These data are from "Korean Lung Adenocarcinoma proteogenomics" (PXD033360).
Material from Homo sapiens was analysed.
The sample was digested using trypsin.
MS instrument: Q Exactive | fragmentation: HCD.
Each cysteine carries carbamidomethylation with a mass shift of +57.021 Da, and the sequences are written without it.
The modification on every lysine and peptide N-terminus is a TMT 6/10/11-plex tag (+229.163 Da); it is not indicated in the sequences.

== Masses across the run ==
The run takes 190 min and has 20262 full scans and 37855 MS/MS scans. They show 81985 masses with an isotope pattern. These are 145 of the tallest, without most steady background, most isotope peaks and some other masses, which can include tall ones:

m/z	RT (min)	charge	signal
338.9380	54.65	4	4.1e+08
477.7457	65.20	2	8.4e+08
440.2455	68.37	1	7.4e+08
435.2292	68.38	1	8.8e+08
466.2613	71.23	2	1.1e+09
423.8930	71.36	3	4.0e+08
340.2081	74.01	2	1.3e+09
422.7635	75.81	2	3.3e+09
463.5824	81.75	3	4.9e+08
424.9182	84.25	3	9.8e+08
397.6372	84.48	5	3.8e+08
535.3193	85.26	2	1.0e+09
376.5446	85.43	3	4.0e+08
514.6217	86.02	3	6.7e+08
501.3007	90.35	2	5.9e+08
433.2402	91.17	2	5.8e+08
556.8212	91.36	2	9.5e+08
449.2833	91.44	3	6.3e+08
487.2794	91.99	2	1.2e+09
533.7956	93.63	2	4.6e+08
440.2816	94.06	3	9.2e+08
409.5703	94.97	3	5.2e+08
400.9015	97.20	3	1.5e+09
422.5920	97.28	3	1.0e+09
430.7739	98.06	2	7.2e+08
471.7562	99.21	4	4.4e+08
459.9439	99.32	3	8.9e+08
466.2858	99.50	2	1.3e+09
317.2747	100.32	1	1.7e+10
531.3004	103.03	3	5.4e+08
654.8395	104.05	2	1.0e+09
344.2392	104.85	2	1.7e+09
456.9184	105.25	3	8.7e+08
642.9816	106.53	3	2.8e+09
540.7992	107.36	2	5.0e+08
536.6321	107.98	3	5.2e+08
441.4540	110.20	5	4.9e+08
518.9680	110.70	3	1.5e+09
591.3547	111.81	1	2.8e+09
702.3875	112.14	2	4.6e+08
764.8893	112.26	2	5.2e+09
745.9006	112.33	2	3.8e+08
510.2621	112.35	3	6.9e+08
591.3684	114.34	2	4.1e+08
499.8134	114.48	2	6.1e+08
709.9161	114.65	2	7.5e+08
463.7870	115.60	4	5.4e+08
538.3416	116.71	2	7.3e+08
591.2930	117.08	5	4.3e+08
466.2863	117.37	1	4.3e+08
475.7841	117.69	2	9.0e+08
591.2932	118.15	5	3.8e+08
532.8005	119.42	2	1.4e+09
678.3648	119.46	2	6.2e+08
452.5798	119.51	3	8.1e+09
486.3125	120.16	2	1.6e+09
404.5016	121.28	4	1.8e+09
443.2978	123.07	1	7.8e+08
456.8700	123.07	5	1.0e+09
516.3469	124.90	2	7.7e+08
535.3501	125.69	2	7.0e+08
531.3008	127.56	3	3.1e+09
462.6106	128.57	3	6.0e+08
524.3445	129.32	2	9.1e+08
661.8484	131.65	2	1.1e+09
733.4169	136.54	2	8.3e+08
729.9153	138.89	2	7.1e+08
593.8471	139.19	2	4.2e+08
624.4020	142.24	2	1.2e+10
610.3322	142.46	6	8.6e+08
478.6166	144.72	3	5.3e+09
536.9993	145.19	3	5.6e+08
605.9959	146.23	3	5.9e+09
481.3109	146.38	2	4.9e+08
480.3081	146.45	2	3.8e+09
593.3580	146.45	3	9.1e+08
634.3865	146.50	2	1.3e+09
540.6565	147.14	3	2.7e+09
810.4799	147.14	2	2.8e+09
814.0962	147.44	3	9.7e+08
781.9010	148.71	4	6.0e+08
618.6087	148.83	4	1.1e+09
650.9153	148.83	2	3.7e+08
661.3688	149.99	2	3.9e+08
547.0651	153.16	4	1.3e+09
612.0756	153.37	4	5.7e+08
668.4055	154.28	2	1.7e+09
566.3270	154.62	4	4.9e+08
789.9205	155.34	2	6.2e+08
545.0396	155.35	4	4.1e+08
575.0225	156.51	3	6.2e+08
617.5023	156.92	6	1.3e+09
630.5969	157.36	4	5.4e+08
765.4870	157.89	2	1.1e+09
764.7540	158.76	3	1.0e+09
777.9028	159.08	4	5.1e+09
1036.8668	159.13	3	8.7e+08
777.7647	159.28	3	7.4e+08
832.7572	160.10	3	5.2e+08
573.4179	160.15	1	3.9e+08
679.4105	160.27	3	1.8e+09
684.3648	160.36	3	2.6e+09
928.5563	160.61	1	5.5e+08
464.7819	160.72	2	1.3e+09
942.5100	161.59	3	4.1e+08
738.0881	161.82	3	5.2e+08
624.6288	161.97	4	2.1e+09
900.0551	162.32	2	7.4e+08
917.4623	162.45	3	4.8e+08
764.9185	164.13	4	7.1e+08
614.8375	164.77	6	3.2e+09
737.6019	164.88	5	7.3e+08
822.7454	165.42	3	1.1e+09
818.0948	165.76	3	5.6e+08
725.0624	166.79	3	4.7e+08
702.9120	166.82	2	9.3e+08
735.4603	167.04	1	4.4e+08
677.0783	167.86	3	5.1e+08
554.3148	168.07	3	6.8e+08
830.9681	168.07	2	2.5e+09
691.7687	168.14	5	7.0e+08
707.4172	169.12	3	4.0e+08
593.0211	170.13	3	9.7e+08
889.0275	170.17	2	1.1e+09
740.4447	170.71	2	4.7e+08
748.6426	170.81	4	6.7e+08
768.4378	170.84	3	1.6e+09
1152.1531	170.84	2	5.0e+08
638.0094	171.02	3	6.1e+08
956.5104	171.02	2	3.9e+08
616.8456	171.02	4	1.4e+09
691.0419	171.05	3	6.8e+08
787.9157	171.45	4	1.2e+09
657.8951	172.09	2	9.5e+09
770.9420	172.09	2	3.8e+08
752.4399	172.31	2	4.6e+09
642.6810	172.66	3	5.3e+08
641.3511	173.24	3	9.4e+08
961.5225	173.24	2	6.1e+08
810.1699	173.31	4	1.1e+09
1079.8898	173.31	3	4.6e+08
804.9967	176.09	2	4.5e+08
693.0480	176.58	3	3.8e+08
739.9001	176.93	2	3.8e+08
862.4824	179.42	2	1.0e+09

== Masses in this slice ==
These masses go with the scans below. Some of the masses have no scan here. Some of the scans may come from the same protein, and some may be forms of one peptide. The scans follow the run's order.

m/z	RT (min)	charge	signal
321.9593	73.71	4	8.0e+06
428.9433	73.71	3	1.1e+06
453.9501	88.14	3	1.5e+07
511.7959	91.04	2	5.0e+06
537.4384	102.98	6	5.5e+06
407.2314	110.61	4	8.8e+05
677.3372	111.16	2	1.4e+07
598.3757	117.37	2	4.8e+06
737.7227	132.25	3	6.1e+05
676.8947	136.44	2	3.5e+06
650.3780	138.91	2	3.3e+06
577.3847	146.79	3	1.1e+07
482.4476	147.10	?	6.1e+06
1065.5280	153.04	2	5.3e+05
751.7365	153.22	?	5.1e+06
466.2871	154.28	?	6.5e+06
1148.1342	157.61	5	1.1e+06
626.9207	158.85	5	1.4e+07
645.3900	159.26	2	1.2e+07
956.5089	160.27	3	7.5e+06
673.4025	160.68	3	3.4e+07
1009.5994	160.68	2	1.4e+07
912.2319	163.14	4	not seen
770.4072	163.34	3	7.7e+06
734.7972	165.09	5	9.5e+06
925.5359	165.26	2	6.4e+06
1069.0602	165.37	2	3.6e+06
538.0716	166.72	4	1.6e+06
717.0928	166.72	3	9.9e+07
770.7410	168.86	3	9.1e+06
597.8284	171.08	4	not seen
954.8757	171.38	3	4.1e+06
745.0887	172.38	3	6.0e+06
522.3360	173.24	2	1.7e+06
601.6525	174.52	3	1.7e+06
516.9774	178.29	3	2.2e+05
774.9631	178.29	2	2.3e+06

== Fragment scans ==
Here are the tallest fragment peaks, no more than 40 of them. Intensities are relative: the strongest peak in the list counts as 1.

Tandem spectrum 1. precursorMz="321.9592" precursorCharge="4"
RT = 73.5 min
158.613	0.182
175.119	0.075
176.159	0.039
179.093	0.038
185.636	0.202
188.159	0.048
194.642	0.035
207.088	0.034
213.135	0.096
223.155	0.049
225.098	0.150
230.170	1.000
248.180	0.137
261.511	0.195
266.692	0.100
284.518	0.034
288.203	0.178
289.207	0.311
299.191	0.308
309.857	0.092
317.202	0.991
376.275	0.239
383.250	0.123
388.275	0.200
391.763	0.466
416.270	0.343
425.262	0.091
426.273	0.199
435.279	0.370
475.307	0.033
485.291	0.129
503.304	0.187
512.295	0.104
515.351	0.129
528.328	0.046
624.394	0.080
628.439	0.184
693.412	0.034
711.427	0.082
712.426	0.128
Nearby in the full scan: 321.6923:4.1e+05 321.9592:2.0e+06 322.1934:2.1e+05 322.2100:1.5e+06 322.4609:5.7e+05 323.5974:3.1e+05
Candidates:
- SVSHLRK [98%]
From: Annexin A5 (ANXA5, P08758)
Ion assignments:
m/z 376.275: y1
m/z 266.692: y2^2+
m/z 391.763: y4^2+
m/z 261.511: y4^3+
m/z 435.279: y5^2+
m/z 317.202: b1
m/z 416.270: b2
m/z 503.304: b3
m/z 515.351: y2-17
m/z 628.439: y3-17
m/z 383.250: y4-17^2+
m/z 426.273: y5-18^2+
m/z 485.291: b3-18
m/z 289.207: a1
m/z 388.275: a2
m/z 475.307: a3
m/z 207.088: SH-18 internal
m/z 225.098: SH internal
m/z 230.170: tag ion

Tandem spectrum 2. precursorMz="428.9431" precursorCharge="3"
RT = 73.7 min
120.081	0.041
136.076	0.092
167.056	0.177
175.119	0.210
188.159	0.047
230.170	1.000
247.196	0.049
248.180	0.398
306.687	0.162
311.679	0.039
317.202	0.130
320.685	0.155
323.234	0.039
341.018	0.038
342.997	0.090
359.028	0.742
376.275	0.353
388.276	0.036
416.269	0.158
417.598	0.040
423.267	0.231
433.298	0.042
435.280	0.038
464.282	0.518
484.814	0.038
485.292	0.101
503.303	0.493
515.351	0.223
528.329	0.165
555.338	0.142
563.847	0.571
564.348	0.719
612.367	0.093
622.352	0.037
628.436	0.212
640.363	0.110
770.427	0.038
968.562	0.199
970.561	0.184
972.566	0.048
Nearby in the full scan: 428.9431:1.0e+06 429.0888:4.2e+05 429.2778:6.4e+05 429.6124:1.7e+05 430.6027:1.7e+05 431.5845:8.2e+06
The same neutral mass as scan 1, at another charge and at about the same time. The peaks in common include scan 1's b1, b2, b3, y1 and y5^2+.
Candidates:
- SVSHLRK [99%]
From: Annexin A5 (ANXA5, P08758)
Ion assignments:
m/z 376.275: y1
m/z 323.234: y3^2+
m/z 435.280: y5^2+
m/z 484.814: y6^2+
m/z 317.202: b1
m/z 416.269: b2
m/z 503.303: b3
m/z 640.363: b4
m/z 320.685: b4^2+
m/z 515.351: y2-17
m/z 628.436: y3-17
m/z 485.292: b3-18
m/z 622.352: b4-18
m/z 311.679: b4-18^2+
m/z 388.276: a2
m/z 612.367: a4
m/z 423.267: precursor-17^3+
m/z 230.170: tag ion

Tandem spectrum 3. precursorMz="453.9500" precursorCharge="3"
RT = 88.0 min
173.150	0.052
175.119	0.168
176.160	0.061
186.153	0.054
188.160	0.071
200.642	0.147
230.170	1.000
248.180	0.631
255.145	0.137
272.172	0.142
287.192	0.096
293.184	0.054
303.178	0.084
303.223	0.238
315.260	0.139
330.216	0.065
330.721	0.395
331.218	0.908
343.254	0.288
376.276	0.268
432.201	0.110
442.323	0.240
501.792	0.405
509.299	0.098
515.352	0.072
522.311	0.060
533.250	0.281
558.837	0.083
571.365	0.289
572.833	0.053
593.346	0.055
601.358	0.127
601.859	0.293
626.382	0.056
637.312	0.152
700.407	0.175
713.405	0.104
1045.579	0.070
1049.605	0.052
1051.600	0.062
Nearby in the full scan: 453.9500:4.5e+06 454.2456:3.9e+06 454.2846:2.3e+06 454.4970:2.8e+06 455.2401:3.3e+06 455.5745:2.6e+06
Candidates:
- IVEEQRK [60%]
From: Arginine and glutamate-rich protein 1 (ARGLU1, Q9NWB6), if the peptide is right
Ion assignments:
m/z 376.276: y1
m/z 330.721: y3^2+
m/z 509.299: y6^2+
m/z 343.254: b1
m/z 442.323: b2
m/z 571.365: b3
m/z 700.407: b4
m/z 515.352: y2-17
m/z 315.260: a1
m/z 230.170: tag ion

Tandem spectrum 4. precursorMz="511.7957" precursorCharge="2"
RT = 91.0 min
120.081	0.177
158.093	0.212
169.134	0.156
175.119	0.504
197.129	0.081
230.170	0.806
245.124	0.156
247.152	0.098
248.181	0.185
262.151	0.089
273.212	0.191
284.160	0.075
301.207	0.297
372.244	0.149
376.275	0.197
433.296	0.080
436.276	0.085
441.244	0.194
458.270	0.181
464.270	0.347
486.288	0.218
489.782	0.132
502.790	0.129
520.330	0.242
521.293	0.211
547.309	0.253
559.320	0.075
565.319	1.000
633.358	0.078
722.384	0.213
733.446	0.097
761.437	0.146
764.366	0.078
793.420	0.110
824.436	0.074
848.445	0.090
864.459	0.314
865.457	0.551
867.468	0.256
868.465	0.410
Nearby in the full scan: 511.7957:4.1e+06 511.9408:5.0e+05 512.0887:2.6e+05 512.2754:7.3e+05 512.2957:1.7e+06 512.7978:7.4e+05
Candidates:
- AYTPVSR [75%]
From: Alpha-L-iduronidase (IDUA, P35475), if the peptide is right
Ion assignments:
m/z 175.119: y1
m/z 262.151: y2
m/z 458.270: y4
m/z 559.320: y5
m/z 722.384: y6
m/z 301.207: b1
m/z 464.270: b2
m/z 565.319: b3
m/z 761.437: b5
m/z 158.093: y1-17
m/z 245.124: y2-17
m/z 441.244: y4-17
m/z 547.309: b3-18
m/z 273.212: a1
m/z 436.276: a2
m/z 733.446: a5
m/z 502.790: precursor-18^2+
m/z 169.134: PV-28 internal
m/z 197.129: PV internal
m/z 284.160: PVS internal
m/z 230.170: tag ion

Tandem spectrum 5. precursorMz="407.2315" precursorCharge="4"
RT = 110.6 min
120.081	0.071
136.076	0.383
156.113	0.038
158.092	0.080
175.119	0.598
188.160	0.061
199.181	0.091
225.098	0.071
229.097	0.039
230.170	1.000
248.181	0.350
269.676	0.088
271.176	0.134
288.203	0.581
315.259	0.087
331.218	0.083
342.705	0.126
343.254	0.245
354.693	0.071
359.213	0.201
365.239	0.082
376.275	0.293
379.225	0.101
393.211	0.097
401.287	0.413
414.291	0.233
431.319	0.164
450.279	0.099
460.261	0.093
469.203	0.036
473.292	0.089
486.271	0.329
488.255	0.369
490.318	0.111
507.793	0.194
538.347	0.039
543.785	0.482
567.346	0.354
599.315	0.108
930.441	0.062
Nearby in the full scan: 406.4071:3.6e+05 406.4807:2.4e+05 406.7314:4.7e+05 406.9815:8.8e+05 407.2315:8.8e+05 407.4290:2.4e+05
Candidates:
- EEIRVDDHIIR as its M+2 isotope [99%]
From: Semaphorin-3A (SEMA3A, Q14563)
Ion assignments:
m/z 175.119: y1
m/z 288.203: y2
m/z 401.287: y3
m/z 538.347: y4
m/z 269.676: y4^2+
m/z 359.213: b1
m/z 488.255: b2
m/z 379.225: b4^2+
m/z 486.271: b6^2+
m/z 543.785: b7^2+
m/z 158.092: y1-17
m/z 271.176: y2-17
m/z 331.218: a1
m/z 460.261: a2
m/z 230.170: tag ion

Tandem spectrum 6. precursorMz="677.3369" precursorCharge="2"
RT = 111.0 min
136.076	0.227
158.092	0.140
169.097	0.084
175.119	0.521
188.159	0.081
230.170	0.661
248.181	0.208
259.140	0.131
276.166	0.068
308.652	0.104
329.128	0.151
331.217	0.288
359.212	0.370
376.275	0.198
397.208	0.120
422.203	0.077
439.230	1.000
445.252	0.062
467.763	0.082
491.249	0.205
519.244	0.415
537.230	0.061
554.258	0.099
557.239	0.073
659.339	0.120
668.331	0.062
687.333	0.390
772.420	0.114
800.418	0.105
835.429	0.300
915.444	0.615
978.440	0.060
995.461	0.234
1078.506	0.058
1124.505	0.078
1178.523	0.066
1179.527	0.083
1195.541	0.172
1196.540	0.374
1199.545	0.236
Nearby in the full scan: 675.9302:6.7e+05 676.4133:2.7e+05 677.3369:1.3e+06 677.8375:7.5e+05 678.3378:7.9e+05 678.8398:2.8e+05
Candidates:
- ECPAIDYTR [99%]
From: MOB-like protein phocein (MOB4, Q9Y3A3)
Ion assignments:
m/z 175.119: y1
m/z 276.166: y2
m/z 439.230: y3
m/z 554.258: y4
m/z 835.429: y7
m/z 995.461: y8
m/z 359.212: b1
m/z 519.244: b2
m/z 687.333: b4
m/z 800.418: b5
m/z 915.444: b6
m/z 1078.506: b7
m/z 158.092: y1-17
m/z 259.140: y2-17
m/z 422.203: y3-17
m/z 537.230: y4-17
m/z 978.440: y8-17
m/z 331.217: a1
m/z 491.249: a2
m/z 659.339: a4
m/z 772.420: a5
m/z 668.331: precursor-18^2+
m/z 169.097: PA internal
m/z 329.128: CPA internal
m/z 397.208: PAID internal
m/z 136.076: imm Y
m/z 230.170: tag ion

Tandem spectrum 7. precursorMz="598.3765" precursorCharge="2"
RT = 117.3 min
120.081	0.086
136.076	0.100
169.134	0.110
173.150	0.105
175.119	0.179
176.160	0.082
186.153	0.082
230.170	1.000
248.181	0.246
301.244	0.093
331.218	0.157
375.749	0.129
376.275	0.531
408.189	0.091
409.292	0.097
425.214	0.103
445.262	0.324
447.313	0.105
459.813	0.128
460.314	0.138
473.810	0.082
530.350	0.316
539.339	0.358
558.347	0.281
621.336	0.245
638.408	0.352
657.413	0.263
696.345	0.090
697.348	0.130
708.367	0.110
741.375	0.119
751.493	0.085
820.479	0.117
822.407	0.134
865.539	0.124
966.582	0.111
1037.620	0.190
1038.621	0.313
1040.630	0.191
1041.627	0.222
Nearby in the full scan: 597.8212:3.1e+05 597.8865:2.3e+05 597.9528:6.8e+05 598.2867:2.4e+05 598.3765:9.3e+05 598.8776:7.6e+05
Candidates:
- TIGGVYK [40%]
From: Isoform 4 of BBSome-interacting protein 1 (BBIP1, A8MTZ0-4), if the peptide is right
Ion assignments:
m/z 376.275: y1
m/z 539.339: y2
m/z 638.408: y3
m/z 865.539: y6
m/z 331.218: b1
m/z 558.347: b4
m/z 657.413: b5
m/z 820.479: b6
m/z 530.350: a4
m/z 136.076: imm Y
m/z 230.170: tag ion

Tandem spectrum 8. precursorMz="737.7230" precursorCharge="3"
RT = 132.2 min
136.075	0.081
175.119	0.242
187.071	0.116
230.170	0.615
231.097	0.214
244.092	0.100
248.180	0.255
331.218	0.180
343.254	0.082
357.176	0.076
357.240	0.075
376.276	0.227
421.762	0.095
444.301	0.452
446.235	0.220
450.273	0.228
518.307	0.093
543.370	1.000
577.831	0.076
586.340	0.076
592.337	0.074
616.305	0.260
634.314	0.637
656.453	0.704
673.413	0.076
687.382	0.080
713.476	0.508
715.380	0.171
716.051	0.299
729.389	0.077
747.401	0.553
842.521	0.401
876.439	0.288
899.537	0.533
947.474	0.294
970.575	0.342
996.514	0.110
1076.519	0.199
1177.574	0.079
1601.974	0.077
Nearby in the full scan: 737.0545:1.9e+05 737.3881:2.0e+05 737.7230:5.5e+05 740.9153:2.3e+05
Candidates:
- TLVLGEGATEAEISM[Oxidation]TSTR [90%]
From: Protein AMBP (AMBP, P02760)
Ion assignments:
m/z 175.119: y1
m/z 331.218: b1
m/z 444.301: b2
m/z 543.370: b3
m/z 656.453: b4
m/z 713.476: b5
m/z 842.521: b6
m/z 899.537: b7
m/z 970.575: b8
m/z 446.235: y4-18
m/z 634.314: y6-64
m/z 747.401: y7-64
m/z 876.439: y8-64
m/z 947.474: y9-64
m/z 1076.519: y10-64
m/z 1177.574: y11-64
m/z 187.071: GE internal
m/z 231.097: TE internal
m/z 244.092: GEG internal
m/z 357.176: LGEG internal
m/z 230.170: tag ion

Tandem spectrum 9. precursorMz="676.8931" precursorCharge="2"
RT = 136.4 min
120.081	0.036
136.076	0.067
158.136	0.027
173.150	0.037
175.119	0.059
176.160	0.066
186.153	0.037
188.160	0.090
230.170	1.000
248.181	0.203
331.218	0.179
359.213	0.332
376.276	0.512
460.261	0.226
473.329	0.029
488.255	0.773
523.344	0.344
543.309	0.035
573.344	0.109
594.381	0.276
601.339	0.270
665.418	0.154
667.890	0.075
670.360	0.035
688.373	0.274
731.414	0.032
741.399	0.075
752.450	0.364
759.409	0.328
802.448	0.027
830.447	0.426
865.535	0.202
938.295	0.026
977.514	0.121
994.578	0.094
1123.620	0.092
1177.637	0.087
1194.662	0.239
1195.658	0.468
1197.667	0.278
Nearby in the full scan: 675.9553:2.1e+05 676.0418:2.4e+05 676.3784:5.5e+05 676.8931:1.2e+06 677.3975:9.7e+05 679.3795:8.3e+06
Candidates:
- Q[Deamidated]EISAAFK [99%]
From: Annexin A5 (ANXA5, P08758)
Ion assignments:
m/z 376.276: y1
m/z 523.344: y2
m/z 594.381: y3
m/z 665.418: y4
m/z 752.450: y5
m/z 865.535: y6
m/z 994.578: y7
m/z 359.213: b1
m/z 488.255: b2
m/z 601.339: b3
m/z 688.373: b4
m/z 759.409: b5
m/z 830.447: b6
m/z 977.514: b7
m/z 670.360: b4-18
m/z 741.399: b5-18
m/z 331.218: a1
m/z 460.261: a2
m/z 573.344: a3
m/z 731.414: a5
m/z 802.448: a6
m/z 667.890: precursor-18^2+
m/z 120.081: imm F
m/z 230.170: tag ion

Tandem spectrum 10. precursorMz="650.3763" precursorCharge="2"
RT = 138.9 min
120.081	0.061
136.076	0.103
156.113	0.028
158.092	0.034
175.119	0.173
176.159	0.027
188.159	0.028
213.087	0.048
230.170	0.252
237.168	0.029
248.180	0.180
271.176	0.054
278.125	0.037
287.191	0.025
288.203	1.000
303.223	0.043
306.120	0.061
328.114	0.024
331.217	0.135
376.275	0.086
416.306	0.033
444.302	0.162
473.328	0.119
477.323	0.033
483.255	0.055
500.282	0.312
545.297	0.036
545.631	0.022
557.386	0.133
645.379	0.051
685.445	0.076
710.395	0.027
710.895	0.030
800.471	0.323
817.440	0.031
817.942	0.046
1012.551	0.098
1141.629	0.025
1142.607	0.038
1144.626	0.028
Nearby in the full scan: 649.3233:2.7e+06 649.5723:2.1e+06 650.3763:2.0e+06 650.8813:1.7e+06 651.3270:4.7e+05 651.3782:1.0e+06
Candidates:
- TLLQDPDLR [99%]
From: Sorting nexin-2 (SNX2, O60749)
Ion assignments:
m/z 175.119: y1
m/z 288.203: y2
m/z 500.282: y4
m/z 331.217: b1
m/z 444.302: b2
m/z 557.386: b3
m/z 685.445: b4
m/z 800.471: b5
m/z 1012.551: b7
m/z 158.092: y1-17
m/z 271.176: y2-17
m/z 483.255: y4-17
m/z 303.223: a1
m/z 416.306: a2
m/z 213.087: DP internal
m/z 328.114: DPD internal
m/z 230.170: tag ion

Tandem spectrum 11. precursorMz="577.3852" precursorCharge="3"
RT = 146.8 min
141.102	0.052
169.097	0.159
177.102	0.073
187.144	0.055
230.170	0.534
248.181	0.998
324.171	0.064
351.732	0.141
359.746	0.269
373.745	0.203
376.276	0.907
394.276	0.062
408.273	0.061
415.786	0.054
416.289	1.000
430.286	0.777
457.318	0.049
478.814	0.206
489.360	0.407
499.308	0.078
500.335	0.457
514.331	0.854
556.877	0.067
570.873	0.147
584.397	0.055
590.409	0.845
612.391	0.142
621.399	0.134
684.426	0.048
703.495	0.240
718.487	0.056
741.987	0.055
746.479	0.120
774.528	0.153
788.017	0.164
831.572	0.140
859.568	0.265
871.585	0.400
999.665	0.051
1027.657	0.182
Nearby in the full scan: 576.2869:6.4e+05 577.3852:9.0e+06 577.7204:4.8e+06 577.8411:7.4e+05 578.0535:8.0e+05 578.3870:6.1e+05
Candidates:
- EKITPLTLK [55%]
From: Terminal nucleotidyltransferase 5A (TENT5A, Q96IP4), if the peptide is right
Ion assignments:
m/z 376.276: y1
m/z 489.360: y2
m/z 590.409: y3
m/z 703.495: y4
m/z 1027.657: b5
m/z 514.331: b5^2+
m/z 570.873: b6^2+
m/z 621.399: b7^2+
m/z 612.391: b7-18^2+
m/z 999.665: a5
m/z 230.170: tag ion

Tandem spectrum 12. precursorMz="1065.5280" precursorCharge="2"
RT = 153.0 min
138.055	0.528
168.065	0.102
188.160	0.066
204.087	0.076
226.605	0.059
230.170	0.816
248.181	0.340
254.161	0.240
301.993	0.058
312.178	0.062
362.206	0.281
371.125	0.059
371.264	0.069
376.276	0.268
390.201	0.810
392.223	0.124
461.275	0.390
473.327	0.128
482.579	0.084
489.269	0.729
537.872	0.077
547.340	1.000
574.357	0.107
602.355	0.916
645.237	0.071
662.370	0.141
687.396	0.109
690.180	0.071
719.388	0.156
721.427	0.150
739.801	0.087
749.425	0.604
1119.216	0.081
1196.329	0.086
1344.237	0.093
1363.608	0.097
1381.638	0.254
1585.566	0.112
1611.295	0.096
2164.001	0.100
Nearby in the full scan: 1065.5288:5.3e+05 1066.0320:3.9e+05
Candidates:
- CVLFPYGGCQGN[Deamidated]GNK [99%]
From: Protein AMBP (AMBP, P02760)
Ion assignments:
m/z 376.276: y1
m/z 547.340: y3
m/z 662.370: y4
m/z 719.388: y5
m/z 1381.638: y11
m/z 390.201: b1
m/z 489.269: b2
m/z 602.355: b3
m/z 749.425: b4
m/z 362.206: a1
m/z 461.275: a2
m/z 574.357: a3
m/z 721.427: a4
m/z 230.170: tag ion

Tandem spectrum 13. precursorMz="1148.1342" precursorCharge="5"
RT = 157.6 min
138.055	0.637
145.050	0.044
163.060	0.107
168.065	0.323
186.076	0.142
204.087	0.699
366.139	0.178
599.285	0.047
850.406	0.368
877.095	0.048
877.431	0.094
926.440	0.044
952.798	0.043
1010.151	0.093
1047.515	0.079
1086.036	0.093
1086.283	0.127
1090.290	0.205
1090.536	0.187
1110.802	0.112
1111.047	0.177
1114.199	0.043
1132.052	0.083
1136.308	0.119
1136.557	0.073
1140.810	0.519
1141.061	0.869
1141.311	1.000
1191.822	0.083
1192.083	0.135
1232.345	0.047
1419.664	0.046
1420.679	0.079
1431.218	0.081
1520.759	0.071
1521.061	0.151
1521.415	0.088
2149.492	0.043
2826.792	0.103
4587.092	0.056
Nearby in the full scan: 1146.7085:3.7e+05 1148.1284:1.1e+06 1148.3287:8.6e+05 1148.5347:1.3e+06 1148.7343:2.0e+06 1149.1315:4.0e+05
Candidates: none found

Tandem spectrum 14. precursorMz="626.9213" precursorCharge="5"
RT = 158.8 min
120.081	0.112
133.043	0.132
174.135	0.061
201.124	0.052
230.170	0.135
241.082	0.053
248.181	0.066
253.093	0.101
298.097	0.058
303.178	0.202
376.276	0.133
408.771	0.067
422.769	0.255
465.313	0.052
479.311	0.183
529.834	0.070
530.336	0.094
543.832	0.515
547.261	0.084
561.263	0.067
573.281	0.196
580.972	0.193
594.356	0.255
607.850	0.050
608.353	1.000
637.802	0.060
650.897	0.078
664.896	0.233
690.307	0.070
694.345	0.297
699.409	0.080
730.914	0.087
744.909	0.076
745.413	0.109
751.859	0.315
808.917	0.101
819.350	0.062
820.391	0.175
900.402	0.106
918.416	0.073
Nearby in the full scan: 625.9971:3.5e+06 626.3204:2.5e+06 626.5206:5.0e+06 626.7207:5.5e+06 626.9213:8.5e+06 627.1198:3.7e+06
Candidates: unassigned

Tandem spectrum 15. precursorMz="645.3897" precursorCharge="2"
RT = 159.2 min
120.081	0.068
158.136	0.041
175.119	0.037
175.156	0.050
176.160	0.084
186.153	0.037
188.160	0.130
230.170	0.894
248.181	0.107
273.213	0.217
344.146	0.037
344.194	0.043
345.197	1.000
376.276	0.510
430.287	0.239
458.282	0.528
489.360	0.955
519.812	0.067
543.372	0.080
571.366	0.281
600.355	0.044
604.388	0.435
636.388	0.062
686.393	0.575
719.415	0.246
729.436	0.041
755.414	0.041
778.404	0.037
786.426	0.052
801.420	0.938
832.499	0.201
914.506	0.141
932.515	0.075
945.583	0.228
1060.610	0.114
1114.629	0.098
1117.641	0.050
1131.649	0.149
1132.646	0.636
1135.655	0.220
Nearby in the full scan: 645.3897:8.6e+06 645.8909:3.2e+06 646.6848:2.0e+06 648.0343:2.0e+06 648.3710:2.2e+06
Candidates:
- DLIDDLK [50%]
- DLLDDLK [50%]
The sequence fits with Ile and with Leu.
From: Annexin A5 (ANXA5, P08758) (or a close relative)
Ion assignments (first sequence):
m/z 376.276: y1
m/z 489.360: y2
m/z 604.388: y3
m/z 719.415: y4
m/z 832.499: y5
m/z 945.583: y6
m/z 345.197: b1
m/z 458.282: b2
m/z 571.366: b3
m/z 686.393: b4
m/z 801.420: b5
m/z 914.506: b6
m/z 430.287: a2
m/z 543.372: a3
m/z 636.388: precursor-18^2+
m/z 344.146: IDD internal
m/z 230.170: tag ion

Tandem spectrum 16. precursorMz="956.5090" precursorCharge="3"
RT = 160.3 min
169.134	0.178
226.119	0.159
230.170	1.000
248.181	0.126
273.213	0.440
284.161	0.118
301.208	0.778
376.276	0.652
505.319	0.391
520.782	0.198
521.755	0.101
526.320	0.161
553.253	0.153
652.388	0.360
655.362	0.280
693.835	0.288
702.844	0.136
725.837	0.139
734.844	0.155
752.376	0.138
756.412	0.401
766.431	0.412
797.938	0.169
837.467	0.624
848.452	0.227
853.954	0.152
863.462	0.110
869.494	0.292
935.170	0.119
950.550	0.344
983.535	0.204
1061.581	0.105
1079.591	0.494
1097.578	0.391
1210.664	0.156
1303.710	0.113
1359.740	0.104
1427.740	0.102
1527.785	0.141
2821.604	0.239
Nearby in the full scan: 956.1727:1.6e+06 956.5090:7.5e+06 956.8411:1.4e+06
Candidates:
- APQETLNGGITDM[Oxidation]LTELANFEK as its M+1 isotope [90%]
From: DNA polymerase beta (POLB, P06746)
Ion assignments:
m/z 376.276: y1
m/z 505.319: y2
m/z 652.388: y3
m/z 766.431: y4
m/z 837.467: y5
m/z 950.550: y6
m/z 1079.591: y7
m/z 301.208: b1
m/z 526.320: b3
m/z 655.362: b4
m/z 756.412: b5
m/z 869.494: b6
m/z 983.535: b7
m/z 1097.578: b9
m/z 1210.664: b10
m/z 1061.581: y7-18
m/z 273.213: a1
m/z 226.119: PQ internal
m/z 230.170: tag ion

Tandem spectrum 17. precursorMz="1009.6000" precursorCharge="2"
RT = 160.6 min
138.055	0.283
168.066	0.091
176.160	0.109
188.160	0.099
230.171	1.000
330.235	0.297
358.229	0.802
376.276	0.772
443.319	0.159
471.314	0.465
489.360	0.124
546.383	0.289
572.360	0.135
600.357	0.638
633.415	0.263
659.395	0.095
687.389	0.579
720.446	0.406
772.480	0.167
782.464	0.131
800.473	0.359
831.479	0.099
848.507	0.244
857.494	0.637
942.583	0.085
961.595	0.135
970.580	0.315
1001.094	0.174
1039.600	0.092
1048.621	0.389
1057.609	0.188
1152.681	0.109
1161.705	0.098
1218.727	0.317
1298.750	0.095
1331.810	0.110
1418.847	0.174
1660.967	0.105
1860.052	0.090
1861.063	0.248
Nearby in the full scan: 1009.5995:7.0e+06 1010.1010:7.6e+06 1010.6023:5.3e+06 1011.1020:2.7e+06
Candidates:
- QLESLGISLQSSGIK [99%]
From: Kinesin-like protein KIF13B (KIF13B, Q9NQT8)
Ion assignments:
m/z 376.276: y1
m/z 489.360: y2
m/z 546.383: y3
m/z 633.415: y4
m/z 720.446: y5
m/z 848.507: y6
m/z 961.595: y7
m/z 1048.621: y8
m/z 1161.705: y9
m/z 1218.727: y10
m/z 1331.810: y11
m/z 1418.847: y12
m/z 1660.967: y14
m/z 358.229: b1
m/z 471.314: b2
m/z 600.357: b3
m/z 687.389: b4
m/z 800.473: b5
m/z 857.494: b6
m/z 970.580: b7
m/z 1057.609: b8
m/z 1298.750: b10
m/z 831.479: y6-17
m/z 782.464: b5-18
m/z 1039.600: b8-18
m/z 1152.681: b9-18
m/z 330.235: a1
m/z 443.319: a2
m/z 572.360: a3
m/z 659.395: a4
m/z 772.480: a5
m/z 942.583: a7
m/z 1001.094: precursor-17^2+
m/z 230.171: tag ion

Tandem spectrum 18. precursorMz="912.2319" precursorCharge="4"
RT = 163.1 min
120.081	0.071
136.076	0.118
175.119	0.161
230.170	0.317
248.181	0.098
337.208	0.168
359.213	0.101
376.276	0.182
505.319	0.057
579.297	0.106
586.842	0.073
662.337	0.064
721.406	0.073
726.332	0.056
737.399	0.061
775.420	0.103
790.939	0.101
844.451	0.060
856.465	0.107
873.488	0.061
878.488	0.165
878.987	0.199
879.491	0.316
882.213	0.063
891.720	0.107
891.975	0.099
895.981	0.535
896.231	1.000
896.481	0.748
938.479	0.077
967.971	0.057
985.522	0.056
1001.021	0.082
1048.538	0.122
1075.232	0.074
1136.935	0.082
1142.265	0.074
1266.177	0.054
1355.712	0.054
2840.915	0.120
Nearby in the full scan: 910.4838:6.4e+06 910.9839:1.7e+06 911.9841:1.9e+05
Candidates:
- EYGM[Oxidation]IYLGKDTNGENIAESLVAEGLATRR as its M+1 isotope [90%]
From: Staphylococcal nuclease domain-containing protein 1 (SND1, Q7KZF4)
Ion assignments:
m/z 175.119: y1
m/z 337.208: y6^2+
m/z 873.488: y8
m/z 586.842: y11^2+
m/z 1001.021: y19^2+
m/z 359.213: b1
m/z 579.297: b3
m/z 726.332: b4
m/z 856.465: y8-17
m/z 662.337: b4-64
m/z 775.420: b5-64
m/z 938.479: b6-64
m/z 895.981: precursor-64^4+
m/z 136.076: imm Y
m/z 230.170: tag ion
m/z 896.231: precursor-64^4+ M+1
m/z 896.481: precursor-64^4+ M+2

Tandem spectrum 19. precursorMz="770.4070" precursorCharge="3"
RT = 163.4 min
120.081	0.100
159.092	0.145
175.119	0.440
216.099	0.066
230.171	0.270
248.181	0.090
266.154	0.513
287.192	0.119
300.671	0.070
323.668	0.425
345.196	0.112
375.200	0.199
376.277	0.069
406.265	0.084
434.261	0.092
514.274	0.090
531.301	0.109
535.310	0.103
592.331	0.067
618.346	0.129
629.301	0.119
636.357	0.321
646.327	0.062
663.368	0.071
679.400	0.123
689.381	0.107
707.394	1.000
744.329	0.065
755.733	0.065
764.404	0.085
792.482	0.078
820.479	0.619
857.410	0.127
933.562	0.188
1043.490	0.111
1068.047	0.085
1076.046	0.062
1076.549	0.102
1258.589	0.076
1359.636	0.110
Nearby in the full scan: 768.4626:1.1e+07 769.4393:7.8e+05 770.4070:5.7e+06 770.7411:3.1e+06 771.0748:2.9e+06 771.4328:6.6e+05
Candidates:
- GFTTAILTNTWLDDRAER [99%]
From: Bifunctional epoxide hydrolase 2 (EPHX2, P34913)
Ion assignments:
m/z 175.119: y1
m/z 375.200: y3
m/z 531.301: y4
m/z 266.154: y4^2+
m/z 646.327: y5
m/z 323.668: y5^2+
m/z 287.192: b1
m/z 434.261: b2
m/z 535.310: b3
m/z 636.357: b4
m/z 707.394: b5
m/z 820.479: b6
m/z 933.562: b7
m/z 1068.047: b17^2+
m/z 514.274: y4-17
m/z 629.301: y5-17
m/z 744.329: y6-17
m/z 857.410: y7-17
m/z 1043.490: y8-17
m/z 1258.589: y10-17
m/z 1359.636: y11-17
m/z 618.346: b4-18
m/z 689.381: b5-18
m/z 406.265: a2
m/z 679.400: a5
m/z 792.482: a6
m/z 764.404: precursor-18^3+
m/z 216.099: TN internal
m/z 120.081: imm F
m/z 159.092: imm W
m/z 230.171: tag ion

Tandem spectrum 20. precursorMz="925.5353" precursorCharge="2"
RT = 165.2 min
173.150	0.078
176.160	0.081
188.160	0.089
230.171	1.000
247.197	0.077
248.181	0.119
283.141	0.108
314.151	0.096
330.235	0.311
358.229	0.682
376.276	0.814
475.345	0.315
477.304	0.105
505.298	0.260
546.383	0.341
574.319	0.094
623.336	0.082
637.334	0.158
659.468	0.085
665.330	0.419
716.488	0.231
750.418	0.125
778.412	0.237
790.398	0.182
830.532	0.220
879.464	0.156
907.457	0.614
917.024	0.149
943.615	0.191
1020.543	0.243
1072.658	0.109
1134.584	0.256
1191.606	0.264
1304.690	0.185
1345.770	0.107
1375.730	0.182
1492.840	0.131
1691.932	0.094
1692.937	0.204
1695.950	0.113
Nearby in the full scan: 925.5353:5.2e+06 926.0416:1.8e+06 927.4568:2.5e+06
Candidates:
- QFCLELNGLAVK [99%]
From: MOB-like protein phocein (MOB4, Q9Y3A3)
Ion assignments:
m/z 376.276: y1
m/z 475.345: y2
m/z 546.383: y3
m/z 659.468: y4
m/z 716.488: y5
m/z 830.532: y6
m/z 943.615: y7
m/z 1072.658: y8
m/z 1345.770: y10
m/z 1492.840: y11
m/z 358.229: b1
m/z 505.298: b2
m/z 665.330: b3
m/z 778.412: b4
m/z 907.457: b5
m/z 1020.543: b6
m/z 1134.584: b7
m/z 1191.606: b8
m/z 1304.690: b9
m/z 1375.730: b10
m/z 330.235: a1
m/z 477.304: a2
m/z 637.334: a3
m/z 750.418: a4
m/z 879.464: a5
m/z 917.024: precursor-17^2+
m/z 230.171: tag ion

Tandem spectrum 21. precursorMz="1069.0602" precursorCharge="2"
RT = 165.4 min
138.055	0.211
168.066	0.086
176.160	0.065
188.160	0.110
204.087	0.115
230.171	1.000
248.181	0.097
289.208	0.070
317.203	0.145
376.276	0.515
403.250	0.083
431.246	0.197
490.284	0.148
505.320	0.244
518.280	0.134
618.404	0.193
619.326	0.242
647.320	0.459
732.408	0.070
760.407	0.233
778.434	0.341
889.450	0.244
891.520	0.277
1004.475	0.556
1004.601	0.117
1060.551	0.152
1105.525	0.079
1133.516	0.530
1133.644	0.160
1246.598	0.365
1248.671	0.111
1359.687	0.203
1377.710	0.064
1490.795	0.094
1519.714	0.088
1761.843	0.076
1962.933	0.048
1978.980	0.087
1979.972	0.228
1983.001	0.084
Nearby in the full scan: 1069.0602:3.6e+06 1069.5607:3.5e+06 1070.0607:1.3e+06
Candidates:
- SNSELEDEILCLEK [99%]
From: Melanoma inhibitory activity protein 2 (MIA2, Q96PC5) (or a close relative)
Ion assignments:
m/z 376.276: y1
m/z 505.320: y2
m/z 618.404: y3
m/z 778.434: y4
m/z 891.520: y5
m/z 1004.601: y6
m/z 1133.644: y7
m/z 1248.671: y8
m/z 1377.710: y9
m/z 1490.795: y10
m/z 317.203: b1
m/z 431.246: b2
m/z 518.280: b3
m/z 647.320: b4
m/z 760.407: b5
m/z 889.450: b6
m/z 1004.475: b7
m/z 1133.516: b8
m/z 1246.598: b9
m/z 1359.687: b10
m/z 1519.714: b11
m/z 1761.843: b13
m/z 289.208: a1
m/z 403.250: a2
m/z 490.284: a3
m/z 619.326: a4
m/z 732.408: a5
m/z 1105.525: a8
m/z 1060.551: precursor-17^2+
m/z 230.171: tag ion

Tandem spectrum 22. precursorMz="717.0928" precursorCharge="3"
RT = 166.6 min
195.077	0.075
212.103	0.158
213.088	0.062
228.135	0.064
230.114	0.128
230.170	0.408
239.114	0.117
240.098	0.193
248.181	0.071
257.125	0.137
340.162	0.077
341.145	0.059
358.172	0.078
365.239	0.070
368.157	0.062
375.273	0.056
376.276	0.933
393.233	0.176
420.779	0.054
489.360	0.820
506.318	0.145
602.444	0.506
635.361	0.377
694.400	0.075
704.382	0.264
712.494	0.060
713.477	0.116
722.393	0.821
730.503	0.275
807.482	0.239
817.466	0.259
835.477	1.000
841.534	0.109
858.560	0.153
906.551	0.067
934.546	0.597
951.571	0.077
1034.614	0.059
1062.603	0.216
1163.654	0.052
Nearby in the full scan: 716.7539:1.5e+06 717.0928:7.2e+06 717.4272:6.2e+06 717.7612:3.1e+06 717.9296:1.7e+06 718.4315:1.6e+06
Candidates:
- YLESLVQTQQQLIK [99%]
From: Sorting nexin-2 (SNX2, O60749)
Ion assignments:
m/z 376.276: y1
m/z 489.360: y2
m/z 602.444: y3
m/z 730.503: y4
m/z 858.560: y5
m/z 393.233: b1
m/z 506.318: b2
m/z 635.361: b3
m/z 722.393: b4
m/z 835.477: b5
m/z 934.546: b6
m/z 1062.603: b7
m/z 1163.654: b8
m/z 712.494: y4-18
m/z 713.477: y4-17
m/z 841.534: y5-17
m/z 704.382: b4-18
m/z 817.466: b5-18
m/z 365.239: a1
m/z 694.400: a4
m/z 807.482: a5
m/z 906.551: a6
m/z 1034.614: a7
m/z 212.103: QT-18 internal
m/z 228.135: VQ internal
m/z 230.114: QT internal
m/z 257.125: QQ internal
m/z 340.162: QTQ-18 internal
m/z 358.172: QTQ internal
m/z 230.170: tag ion

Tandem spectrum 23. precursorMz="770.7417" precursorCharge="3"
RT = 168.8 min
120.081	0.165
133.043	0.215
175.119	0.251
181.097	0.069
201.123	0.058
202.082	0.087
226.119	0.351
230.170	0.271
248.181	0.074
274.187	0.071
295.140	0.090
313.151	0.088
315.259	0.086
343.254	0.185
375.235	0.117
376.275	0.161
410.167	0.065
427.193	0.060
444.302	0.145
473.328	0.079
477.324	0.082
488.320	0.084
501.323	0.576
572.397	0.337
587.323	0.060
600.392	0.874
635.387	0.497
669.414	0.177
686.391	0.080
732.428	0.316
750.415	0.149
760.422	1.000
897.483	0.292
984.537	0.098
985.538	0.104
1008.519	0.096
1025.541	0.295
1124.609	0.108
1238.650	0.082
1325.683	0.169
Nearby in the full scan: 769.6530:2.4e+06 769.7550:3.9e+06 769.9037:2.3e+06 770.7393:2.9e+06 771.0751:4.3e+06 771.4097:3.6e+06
Candidates:
- LTGVCPQSNVQFDFLTVR [99%]
From: ABC-type organic anion transporter ABCA8 (ABCA8, O94911)
Ion assignments:
m/z 175.119: y1
m/z 274.187: y2
m/z 375.235: y3
m/z 488.320: y4
m/z 635.387: y5
m/z 750.415: y6
m/z 897.483: y7
m/z 1025.541: y8
m/z 1124.609: y9
m/z 1238.650: y10
m/z 1325.683: y11
m/z 343.254: b1
m/z 444.302: b2
m/z 501.323: b3
m/z 600.392: b4
m/z 760.422: b5
m/z 985.538: b7
m/z 1008.519: y8-17
m/z 315.259: a1
m/z 473.328: a3
m/z 572.397: a4
m/z 732.428: a5
m/z 201.123: TV internal
m/z 202.082: SN internal
m/z 226.119: PQ internal
m/z 295.140: PQS-18 internal
m/z 313.151: PQS internal
m/z 427.193: PQSN internal
m/z 120.081: imm F
m/z 133.043: imm C(cam)
m/z 230.170: tag ion

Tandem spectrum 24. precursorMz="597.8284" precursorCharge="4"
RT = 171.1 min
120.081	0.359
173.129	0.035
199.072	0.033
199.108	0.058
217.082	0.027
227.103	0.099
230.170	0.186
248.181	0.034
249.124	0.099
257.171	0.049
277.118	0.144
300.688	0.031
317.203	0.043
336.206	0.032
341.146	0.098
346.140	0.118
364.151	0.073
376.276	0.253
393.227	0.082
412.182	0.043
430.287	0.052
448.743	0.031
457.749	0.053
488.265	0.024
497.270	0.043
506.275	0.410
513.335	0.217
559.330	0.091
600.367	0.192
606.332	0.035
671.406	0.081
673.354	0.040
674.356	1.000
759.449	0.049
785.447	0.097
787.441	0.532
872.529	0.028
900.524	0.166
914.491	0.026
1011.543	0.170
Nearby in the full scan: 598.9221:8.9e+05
Candidates:
- SLEDLIFESLPENASHK as its M+1 isotope [99%]
From: Arginyl-tRNA--protein transferase 1 (ATE1, O95260)
Ion assignments:
m/z 376.276: y1
m/z 513.335: y2
m/z 257.171: y2^2+
m/z 600.367: y3
m/z 300.688: y3^2+
m/z 671.406: y4
m/z 336.206: y4^2+
m/z 785.447: y5
m/z 393.227: y5^2+
m/z 914.491: y6
m/z 457.749: y6^2+
m/z 1011.543: y7
m/z 506.275: y7^2+
m/z 606.332: y9^2+
m/z 317.203: b1
m/z 430.287: b2
m/z 559.330: b3
m/z 674.356: b4
m/z 787.441: b5
m/z 900.524: b6
m/z 448.743: y6-18^2+
m/z 497.270: y7-18^2+
m/z 759.449: a5
m/z 872.529: a6
m/z 199.072: ES-18 internal
m/z 199.108: PE-28 internal
m/z 217.082: ES internal
m/z 227.103: PE internal
m/z 249.124: FE-28 internal
m/z 277.118: FE internal
m/z 341.146: PEN internal
m/z 346.140: FES-18 internal
m/z 364.151: FES internal
m/z 412.182: PENA internal
m/z 120.081: imm F
m/z 230.170: tag ion

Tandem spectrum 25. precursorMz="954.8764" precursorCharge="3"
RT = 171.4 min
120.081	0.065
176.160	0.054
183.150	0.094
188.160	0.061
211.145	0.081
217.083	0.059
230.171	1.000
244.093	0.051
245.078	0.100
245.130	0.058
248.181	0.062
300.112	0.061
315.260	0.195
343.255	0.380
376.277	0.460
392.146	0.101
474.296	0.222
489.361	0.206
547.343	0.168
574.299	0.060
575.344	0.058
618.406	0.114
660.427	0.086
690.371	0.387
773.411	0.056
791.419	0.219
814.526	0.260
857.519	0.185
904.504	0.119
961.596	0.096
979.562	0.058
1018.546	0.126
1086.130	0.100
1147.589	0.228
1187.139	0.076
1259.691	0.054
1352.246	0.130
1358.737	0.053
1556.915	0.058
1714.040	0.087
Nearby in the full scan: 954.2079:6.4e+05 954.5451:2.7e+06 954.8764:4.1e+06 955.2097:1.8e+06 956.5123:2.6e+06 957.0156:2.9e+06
Candidates:
- LMTDTINEPILLCRFPVEIK as its M+2 isotope [99%]
From: Asparagine--tRNA ligase, cytoplasmic (NARS1, O43776)
Ion assignments:
m/z 376.277: y1
m/z 489.361: y2
m/z 618.406: y3
m/z 814.526: y5
m/z 961.596: y6
m/z 1714.040: y12
m/z 857.519: y12^2+
m/z 1086.130: y16^2+
m/z 1259.691: y19^2+
m/z 343.255: b1
m/z 474.296: b2
m/z 575.344: b3
m/z 690.371: b4
m/z 791.419: b5
m/z 904.504: b6
m/z 1018.546: b7
m/z 1147.589: b8
m/z 773.411: b5-18
m/z 315.260: a1
m/z 183.150: PI-28 internal
m/z 211.145: PI internal
m/z 217.083: TD internal
m/z 244.093: NE internal
m/z 245.130: FP internal
m/z 120.081: imm F
m/z 230.171: tag ion

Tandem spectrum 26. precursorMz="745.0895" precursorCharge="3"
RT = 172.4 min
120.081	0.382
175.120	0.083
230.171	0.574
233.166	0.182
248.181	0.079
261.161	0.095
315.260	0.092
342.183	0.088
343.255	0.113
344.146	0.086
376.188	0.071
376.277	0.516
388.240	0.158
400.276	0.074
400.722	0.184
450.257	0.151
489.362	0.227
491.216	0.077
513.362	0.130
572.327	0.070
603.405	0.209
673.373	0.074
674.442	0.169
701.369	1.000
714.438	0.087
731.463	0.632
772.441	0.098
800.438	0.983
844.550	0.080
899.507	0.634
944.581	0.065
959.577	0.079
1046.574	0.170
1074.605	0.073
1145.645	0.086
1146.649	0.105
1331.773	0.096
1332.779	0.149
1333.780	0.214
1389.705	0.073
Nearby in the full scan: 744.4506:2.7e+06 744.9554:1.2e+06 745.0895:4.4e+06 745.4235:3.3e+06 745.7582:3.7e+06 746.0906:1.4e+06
Candidates:
- ASPSEVVFLDDIGANLK [99%]
From: Bifunctional epoxide hydrolase 2 (EPHX2, P34913)
Ion assignments:
m/z 376.277: y1
m/z 489.362: y2
m/z 603.405: y3
m/z 674.442: y4
m/z 731.463: y5
m/z 844.550: y6
m/z 959.577: y7
m/z 1074.605: y8
m/z 388.240: b2
m/z 572.327: b4
m/z 701.369: b5
m/z 800.438: b6
m/z 899.507: b7
m/z 1046.574: b8
m/z 1389.705: b11
m/z 714.438: y5-17
m/z 673.373: a5
m/z 772.441: a6
m/z 233.166: FL-28 internal
m/z 261.161: FL internal
m/z 344.146: LDD internal
m/z 376.188: FLD internal
m/z 491.216: FLDD internal
m/z 120.081: imm F
m/z 230.171: tag ion

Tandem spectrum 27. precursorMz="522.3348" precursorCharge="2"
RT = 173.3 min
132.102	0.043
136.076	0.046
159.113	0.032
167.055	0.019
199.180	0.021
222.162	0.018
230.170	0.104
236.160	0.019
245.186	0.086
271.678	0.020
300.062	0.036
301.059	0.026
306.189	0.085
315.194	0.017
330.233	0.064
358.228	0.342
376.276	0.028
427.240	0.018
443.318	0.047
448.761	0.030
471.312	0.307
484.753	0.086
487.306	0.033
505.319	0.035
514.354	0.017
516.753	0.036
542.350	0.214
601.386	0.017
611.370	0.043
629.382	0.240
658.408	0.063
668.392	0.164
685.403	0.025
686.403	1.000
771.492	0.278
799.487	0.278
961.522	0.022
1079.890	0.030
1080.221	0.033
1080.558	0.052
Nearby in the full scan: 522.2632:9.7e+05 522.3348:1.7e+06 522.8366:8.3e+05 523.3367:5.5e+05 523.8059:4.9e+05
Candidates:
- QLASGLLL [99%]
From: Large ribosomal subunit protein eL6 (RPL6, Q02878)
Ion assignments:
m/z 132.102: y1
m/z 245.186: y2
m/z 358.228: b1
m/z 471.312: b2
m/z 542.350: b3
m/z 629.382: b4
m/z 686.403: b5
m/z 799.487: b6
m/z 611.370: b4-18
m/z 668.392: b5-18
m/z 330.233: a1
m/z 443.318: a2
m/z 514.354: a3
m/z 601.386: a4
m/z 658.408: a5
m/z 771.492: a6
m/z 230.170: tag ion

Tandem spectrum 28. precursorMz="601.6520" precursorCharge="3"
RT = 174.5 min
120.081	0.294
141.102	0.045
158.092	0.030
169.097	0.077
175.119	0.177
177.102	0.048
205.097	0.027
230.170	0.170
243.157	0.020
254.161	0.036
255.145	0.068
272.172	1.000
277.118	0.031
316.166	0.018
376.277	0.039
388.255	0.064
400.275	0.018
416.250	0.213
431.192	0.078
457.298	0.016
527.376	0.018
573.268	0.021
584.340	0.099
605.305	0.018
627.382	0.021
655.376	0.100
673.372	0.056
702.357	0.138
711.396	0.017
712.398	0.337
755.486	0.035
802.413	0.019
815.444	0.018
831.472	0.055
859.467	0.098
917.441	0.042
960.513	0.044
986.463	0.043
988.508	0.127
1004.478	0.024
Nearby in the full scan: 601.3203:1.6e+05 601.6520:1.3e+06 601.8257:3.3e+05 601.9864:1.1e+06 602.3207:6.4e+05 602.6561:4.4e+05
Candidates:
- WPAAGFELPAFDPR [99%]
From: Bifunctional polynucleotide phosphatase/kinase (PNKP, Q96T60)
Ion assignments:
m/z 175.119: y1
m/z 272.172: y2
m/z 605.305: y5
m/z 702.357: y6
m/z 815.444: y7
m/z 416.250: b1
m/z 584.340: b3
m/z 655.376: b4
m/z 712.398: b5
m/z 859.467: b6
m/z 988.508: b7
m/z 158.092: y1-17
m/z 254.161: y2-18
m/z 255.145: y2-17
m/z 388.255: a1
m/z 627.382: a4
m/z 831.472: a6
m/z 960.513: a7
m/z 141.102: PA-28 internal
m/z 169.097: PA internal
m/z 177.102: GF-28 internal
m/z 205.097: GF internal
m/z 277.118: FE internal
m/z 316.166: PAF internal
m/z 431.192: PAFD internal
m/z 573.268: PAAGFE internal
m/z 120.081: imm F
m/z 230.170: tag ion

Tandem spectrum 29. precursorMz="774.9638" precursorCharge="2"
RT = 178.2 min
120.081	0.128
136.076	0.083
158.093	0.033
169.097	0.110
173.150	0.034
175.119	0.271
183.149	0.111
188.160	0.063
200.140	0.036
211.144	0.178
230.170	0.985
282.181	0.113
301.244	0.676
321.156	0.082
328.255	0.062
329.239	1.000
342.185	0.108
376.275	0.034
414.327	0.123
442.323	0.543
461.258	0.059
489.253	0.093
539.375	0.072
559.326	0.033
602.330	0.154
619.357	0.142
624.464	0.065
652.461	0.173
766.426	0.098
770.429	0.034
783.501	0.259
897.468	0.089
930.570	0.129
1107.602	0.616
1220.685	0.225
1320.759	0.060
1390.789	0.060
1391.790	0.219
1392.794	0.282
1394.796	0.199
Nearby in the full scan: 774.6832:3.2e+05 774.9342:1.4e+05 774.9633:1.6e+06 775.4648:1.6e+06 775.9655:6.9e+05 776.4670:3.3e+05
Candidates:
- VLPIMFPALYR [99%]
From: Serine/threonine-protein phosphatase 2A 56 kDa regulatory subunit delta isoform (PPP2R5D, Q14738)
Ion assignments:
m/z 175.119: y1
m/z 619.357: y5
m/z 766.426: y6
m/z 897.468: y7
m/z 1107.602: y9
m/z 1220.685: y10
m/z 329.239: b1
m/z 442.323: b2
m/z 539.375: b3
m/z 652.461: b4
m/z 783.501: b5
m/z 930.570: b6
m/z 158.093: y1-17
m/z 321.156: y2-17
m/z 602.330: y5-17
m/z 301.244: a1
m/z 414.327: a2
m/z 624.464: a4
m/z 169.097: PA internal
m/z 183.149: LP-28 internal
m/z 211.144: LP internal
m/z 282.181: PAL internal
m/z 342.185: PIM internal
m/z 489.253: PIMF internal
m/z 120.081: imm F
m/z 136.076: imm Y
m/z 230.170: tag ion

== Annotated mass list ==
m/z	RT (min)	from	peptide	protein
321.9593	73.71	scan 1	SVSHLRK	ANXA5
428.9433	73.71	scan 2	SVSHLRK	ANXA5
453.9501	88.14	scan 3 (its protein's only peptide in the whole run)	IVEEQRK (uncertain)	ARGLU1, if the peptide is right (rests on one peptide)
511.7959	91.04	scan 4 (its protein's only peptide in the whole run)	AYTPVSR (uncertain)	IDUA, if the peptide is right (rests on one peptide)
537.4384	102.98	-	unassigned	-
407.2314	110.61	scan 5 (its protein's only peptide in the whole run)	EEIRVDDHIIR as its M+2 isotope	SEMA3A (rests on one peptide)
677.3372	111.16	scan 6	ECPAIDYTR	MOB4
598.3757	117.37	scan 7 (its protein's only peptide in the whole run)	TIGGVYK (only a guess)	BBIP1, if the peptide is right (rests on one peptide)
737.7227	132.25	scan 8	TLVLGEGATEAEISM[Oxidation]TSTR	AMBP
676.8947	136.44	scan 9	Q[Deamidated]EISAAFK	ANXA5
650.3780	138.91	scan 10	TLLQDPDLR	SNX2
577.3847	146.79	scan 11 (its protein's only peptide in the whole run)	EKITPLTLK (uncertain)	TENT5A, if the peptide is right (rests on one peptide)
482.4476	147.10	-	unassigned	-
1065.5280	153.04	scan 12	CVLFPYGGCQGN[Deamidated]GNK	AMBP
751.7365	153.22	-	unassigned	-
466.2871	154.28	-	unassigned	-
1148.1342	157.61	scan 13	unassigned	-
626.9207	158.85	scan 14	unassigned	-
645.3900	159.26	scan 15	DLIDDLK (I or L uncertain)	ANXA5 (or a close relative)
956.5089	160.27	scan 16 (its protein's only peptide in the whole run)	APQETLNGGITDM[Oxidation]LTELANFEK as its M+1 isotope	POLB (rests on one peptide)
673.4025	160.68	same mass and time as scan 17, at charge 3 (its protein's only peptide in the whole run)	QLESLGISLQSSGIK	KIF13B (rests on one peptide)
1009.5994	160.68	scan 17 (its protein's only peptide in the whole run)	QLESLGISLQSSGIK	KIF13B (rests on one peptide)
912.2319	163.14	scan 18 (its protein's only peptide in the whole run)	EYGM[Oxidation]IYLGKDTNGENIAESLVAEGLATRR as its M+1 isotope	SND1 (rests on one peptide)
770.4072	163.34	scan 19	GFTTAILTNTWLDDRAER	EPHX2
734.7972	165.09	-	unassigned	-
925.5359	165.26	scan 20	QFCLELNGLAVK	MOB4
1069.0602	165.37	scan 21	SNSELEDEILCLEK	MIA2 (or a close relative)
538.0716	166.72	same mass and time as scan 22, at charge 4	YLESLVQTQQQLIK	SNX2
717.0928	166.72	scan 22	YLESLVQTQQQLIK	SNX2
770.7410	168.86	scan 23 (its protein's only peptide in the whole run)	LTGVCPQSNVQFDFLTVR	ABCA8 (rests on one peptide)
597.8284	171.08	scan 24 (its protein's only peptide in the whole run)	SLEDLIFESLPENASHK as its M+1 isotope	ATE1 (rests on one peptide)
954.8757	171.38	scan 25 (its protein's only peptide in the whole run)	LMTDTINEPILLCRFPVEIK as its M+2 isotope	NARS1 (rests on one peptide)
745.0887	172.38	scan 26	ASPSEVVFLDDIGANLK	EPHX2
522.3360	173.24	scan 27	QLASGLLL	RPL6
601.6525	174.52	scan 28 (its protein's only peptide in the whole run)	WPAAGFELPAFDPR	PNKP (rests on one peptide)
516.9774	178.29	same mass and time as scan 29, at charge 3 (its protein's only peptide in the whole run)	VLPIMFPALYR	PPP2R5D (rests on one peptide)
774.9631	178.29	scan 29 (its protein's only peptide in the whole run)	VLPIMFPALYR	PPP2R5D (rests on one peptide)

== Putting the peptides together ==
- Scans 1, 2, 9 and 15: 3 peptides of Annexin A5 (ANXA5, P08758). These scans cover residues 51-58, 64-70 and 202-208 of its 320 residues. 1 of the peptides could also come from a close relative.
- Scans 6 and 20: 2 peptides of MOB-like protein phocein (MOB4, Q9Y3A3). These scans cover residues 76-87 and 118-126 of its 225 residues.
- Scans 8 and 12: 2 peptides of Protein AMBP (AMBP, P02760). These scans cover residues 67-85 and 312-326 of its 352 residues.
- Scans 10 and 22: 2 peptides of Sorting nexin-2 (SNX2, O60749). These scans cover residues 251-259 and 493-506 of its 519 residues.
- Scans 19 and 26: 2 peptides of Bifunctional epoxide hydrolase 2 (EPHX2, P34913). These scans cover residues 116-133 and 175-191 of its 555 residues.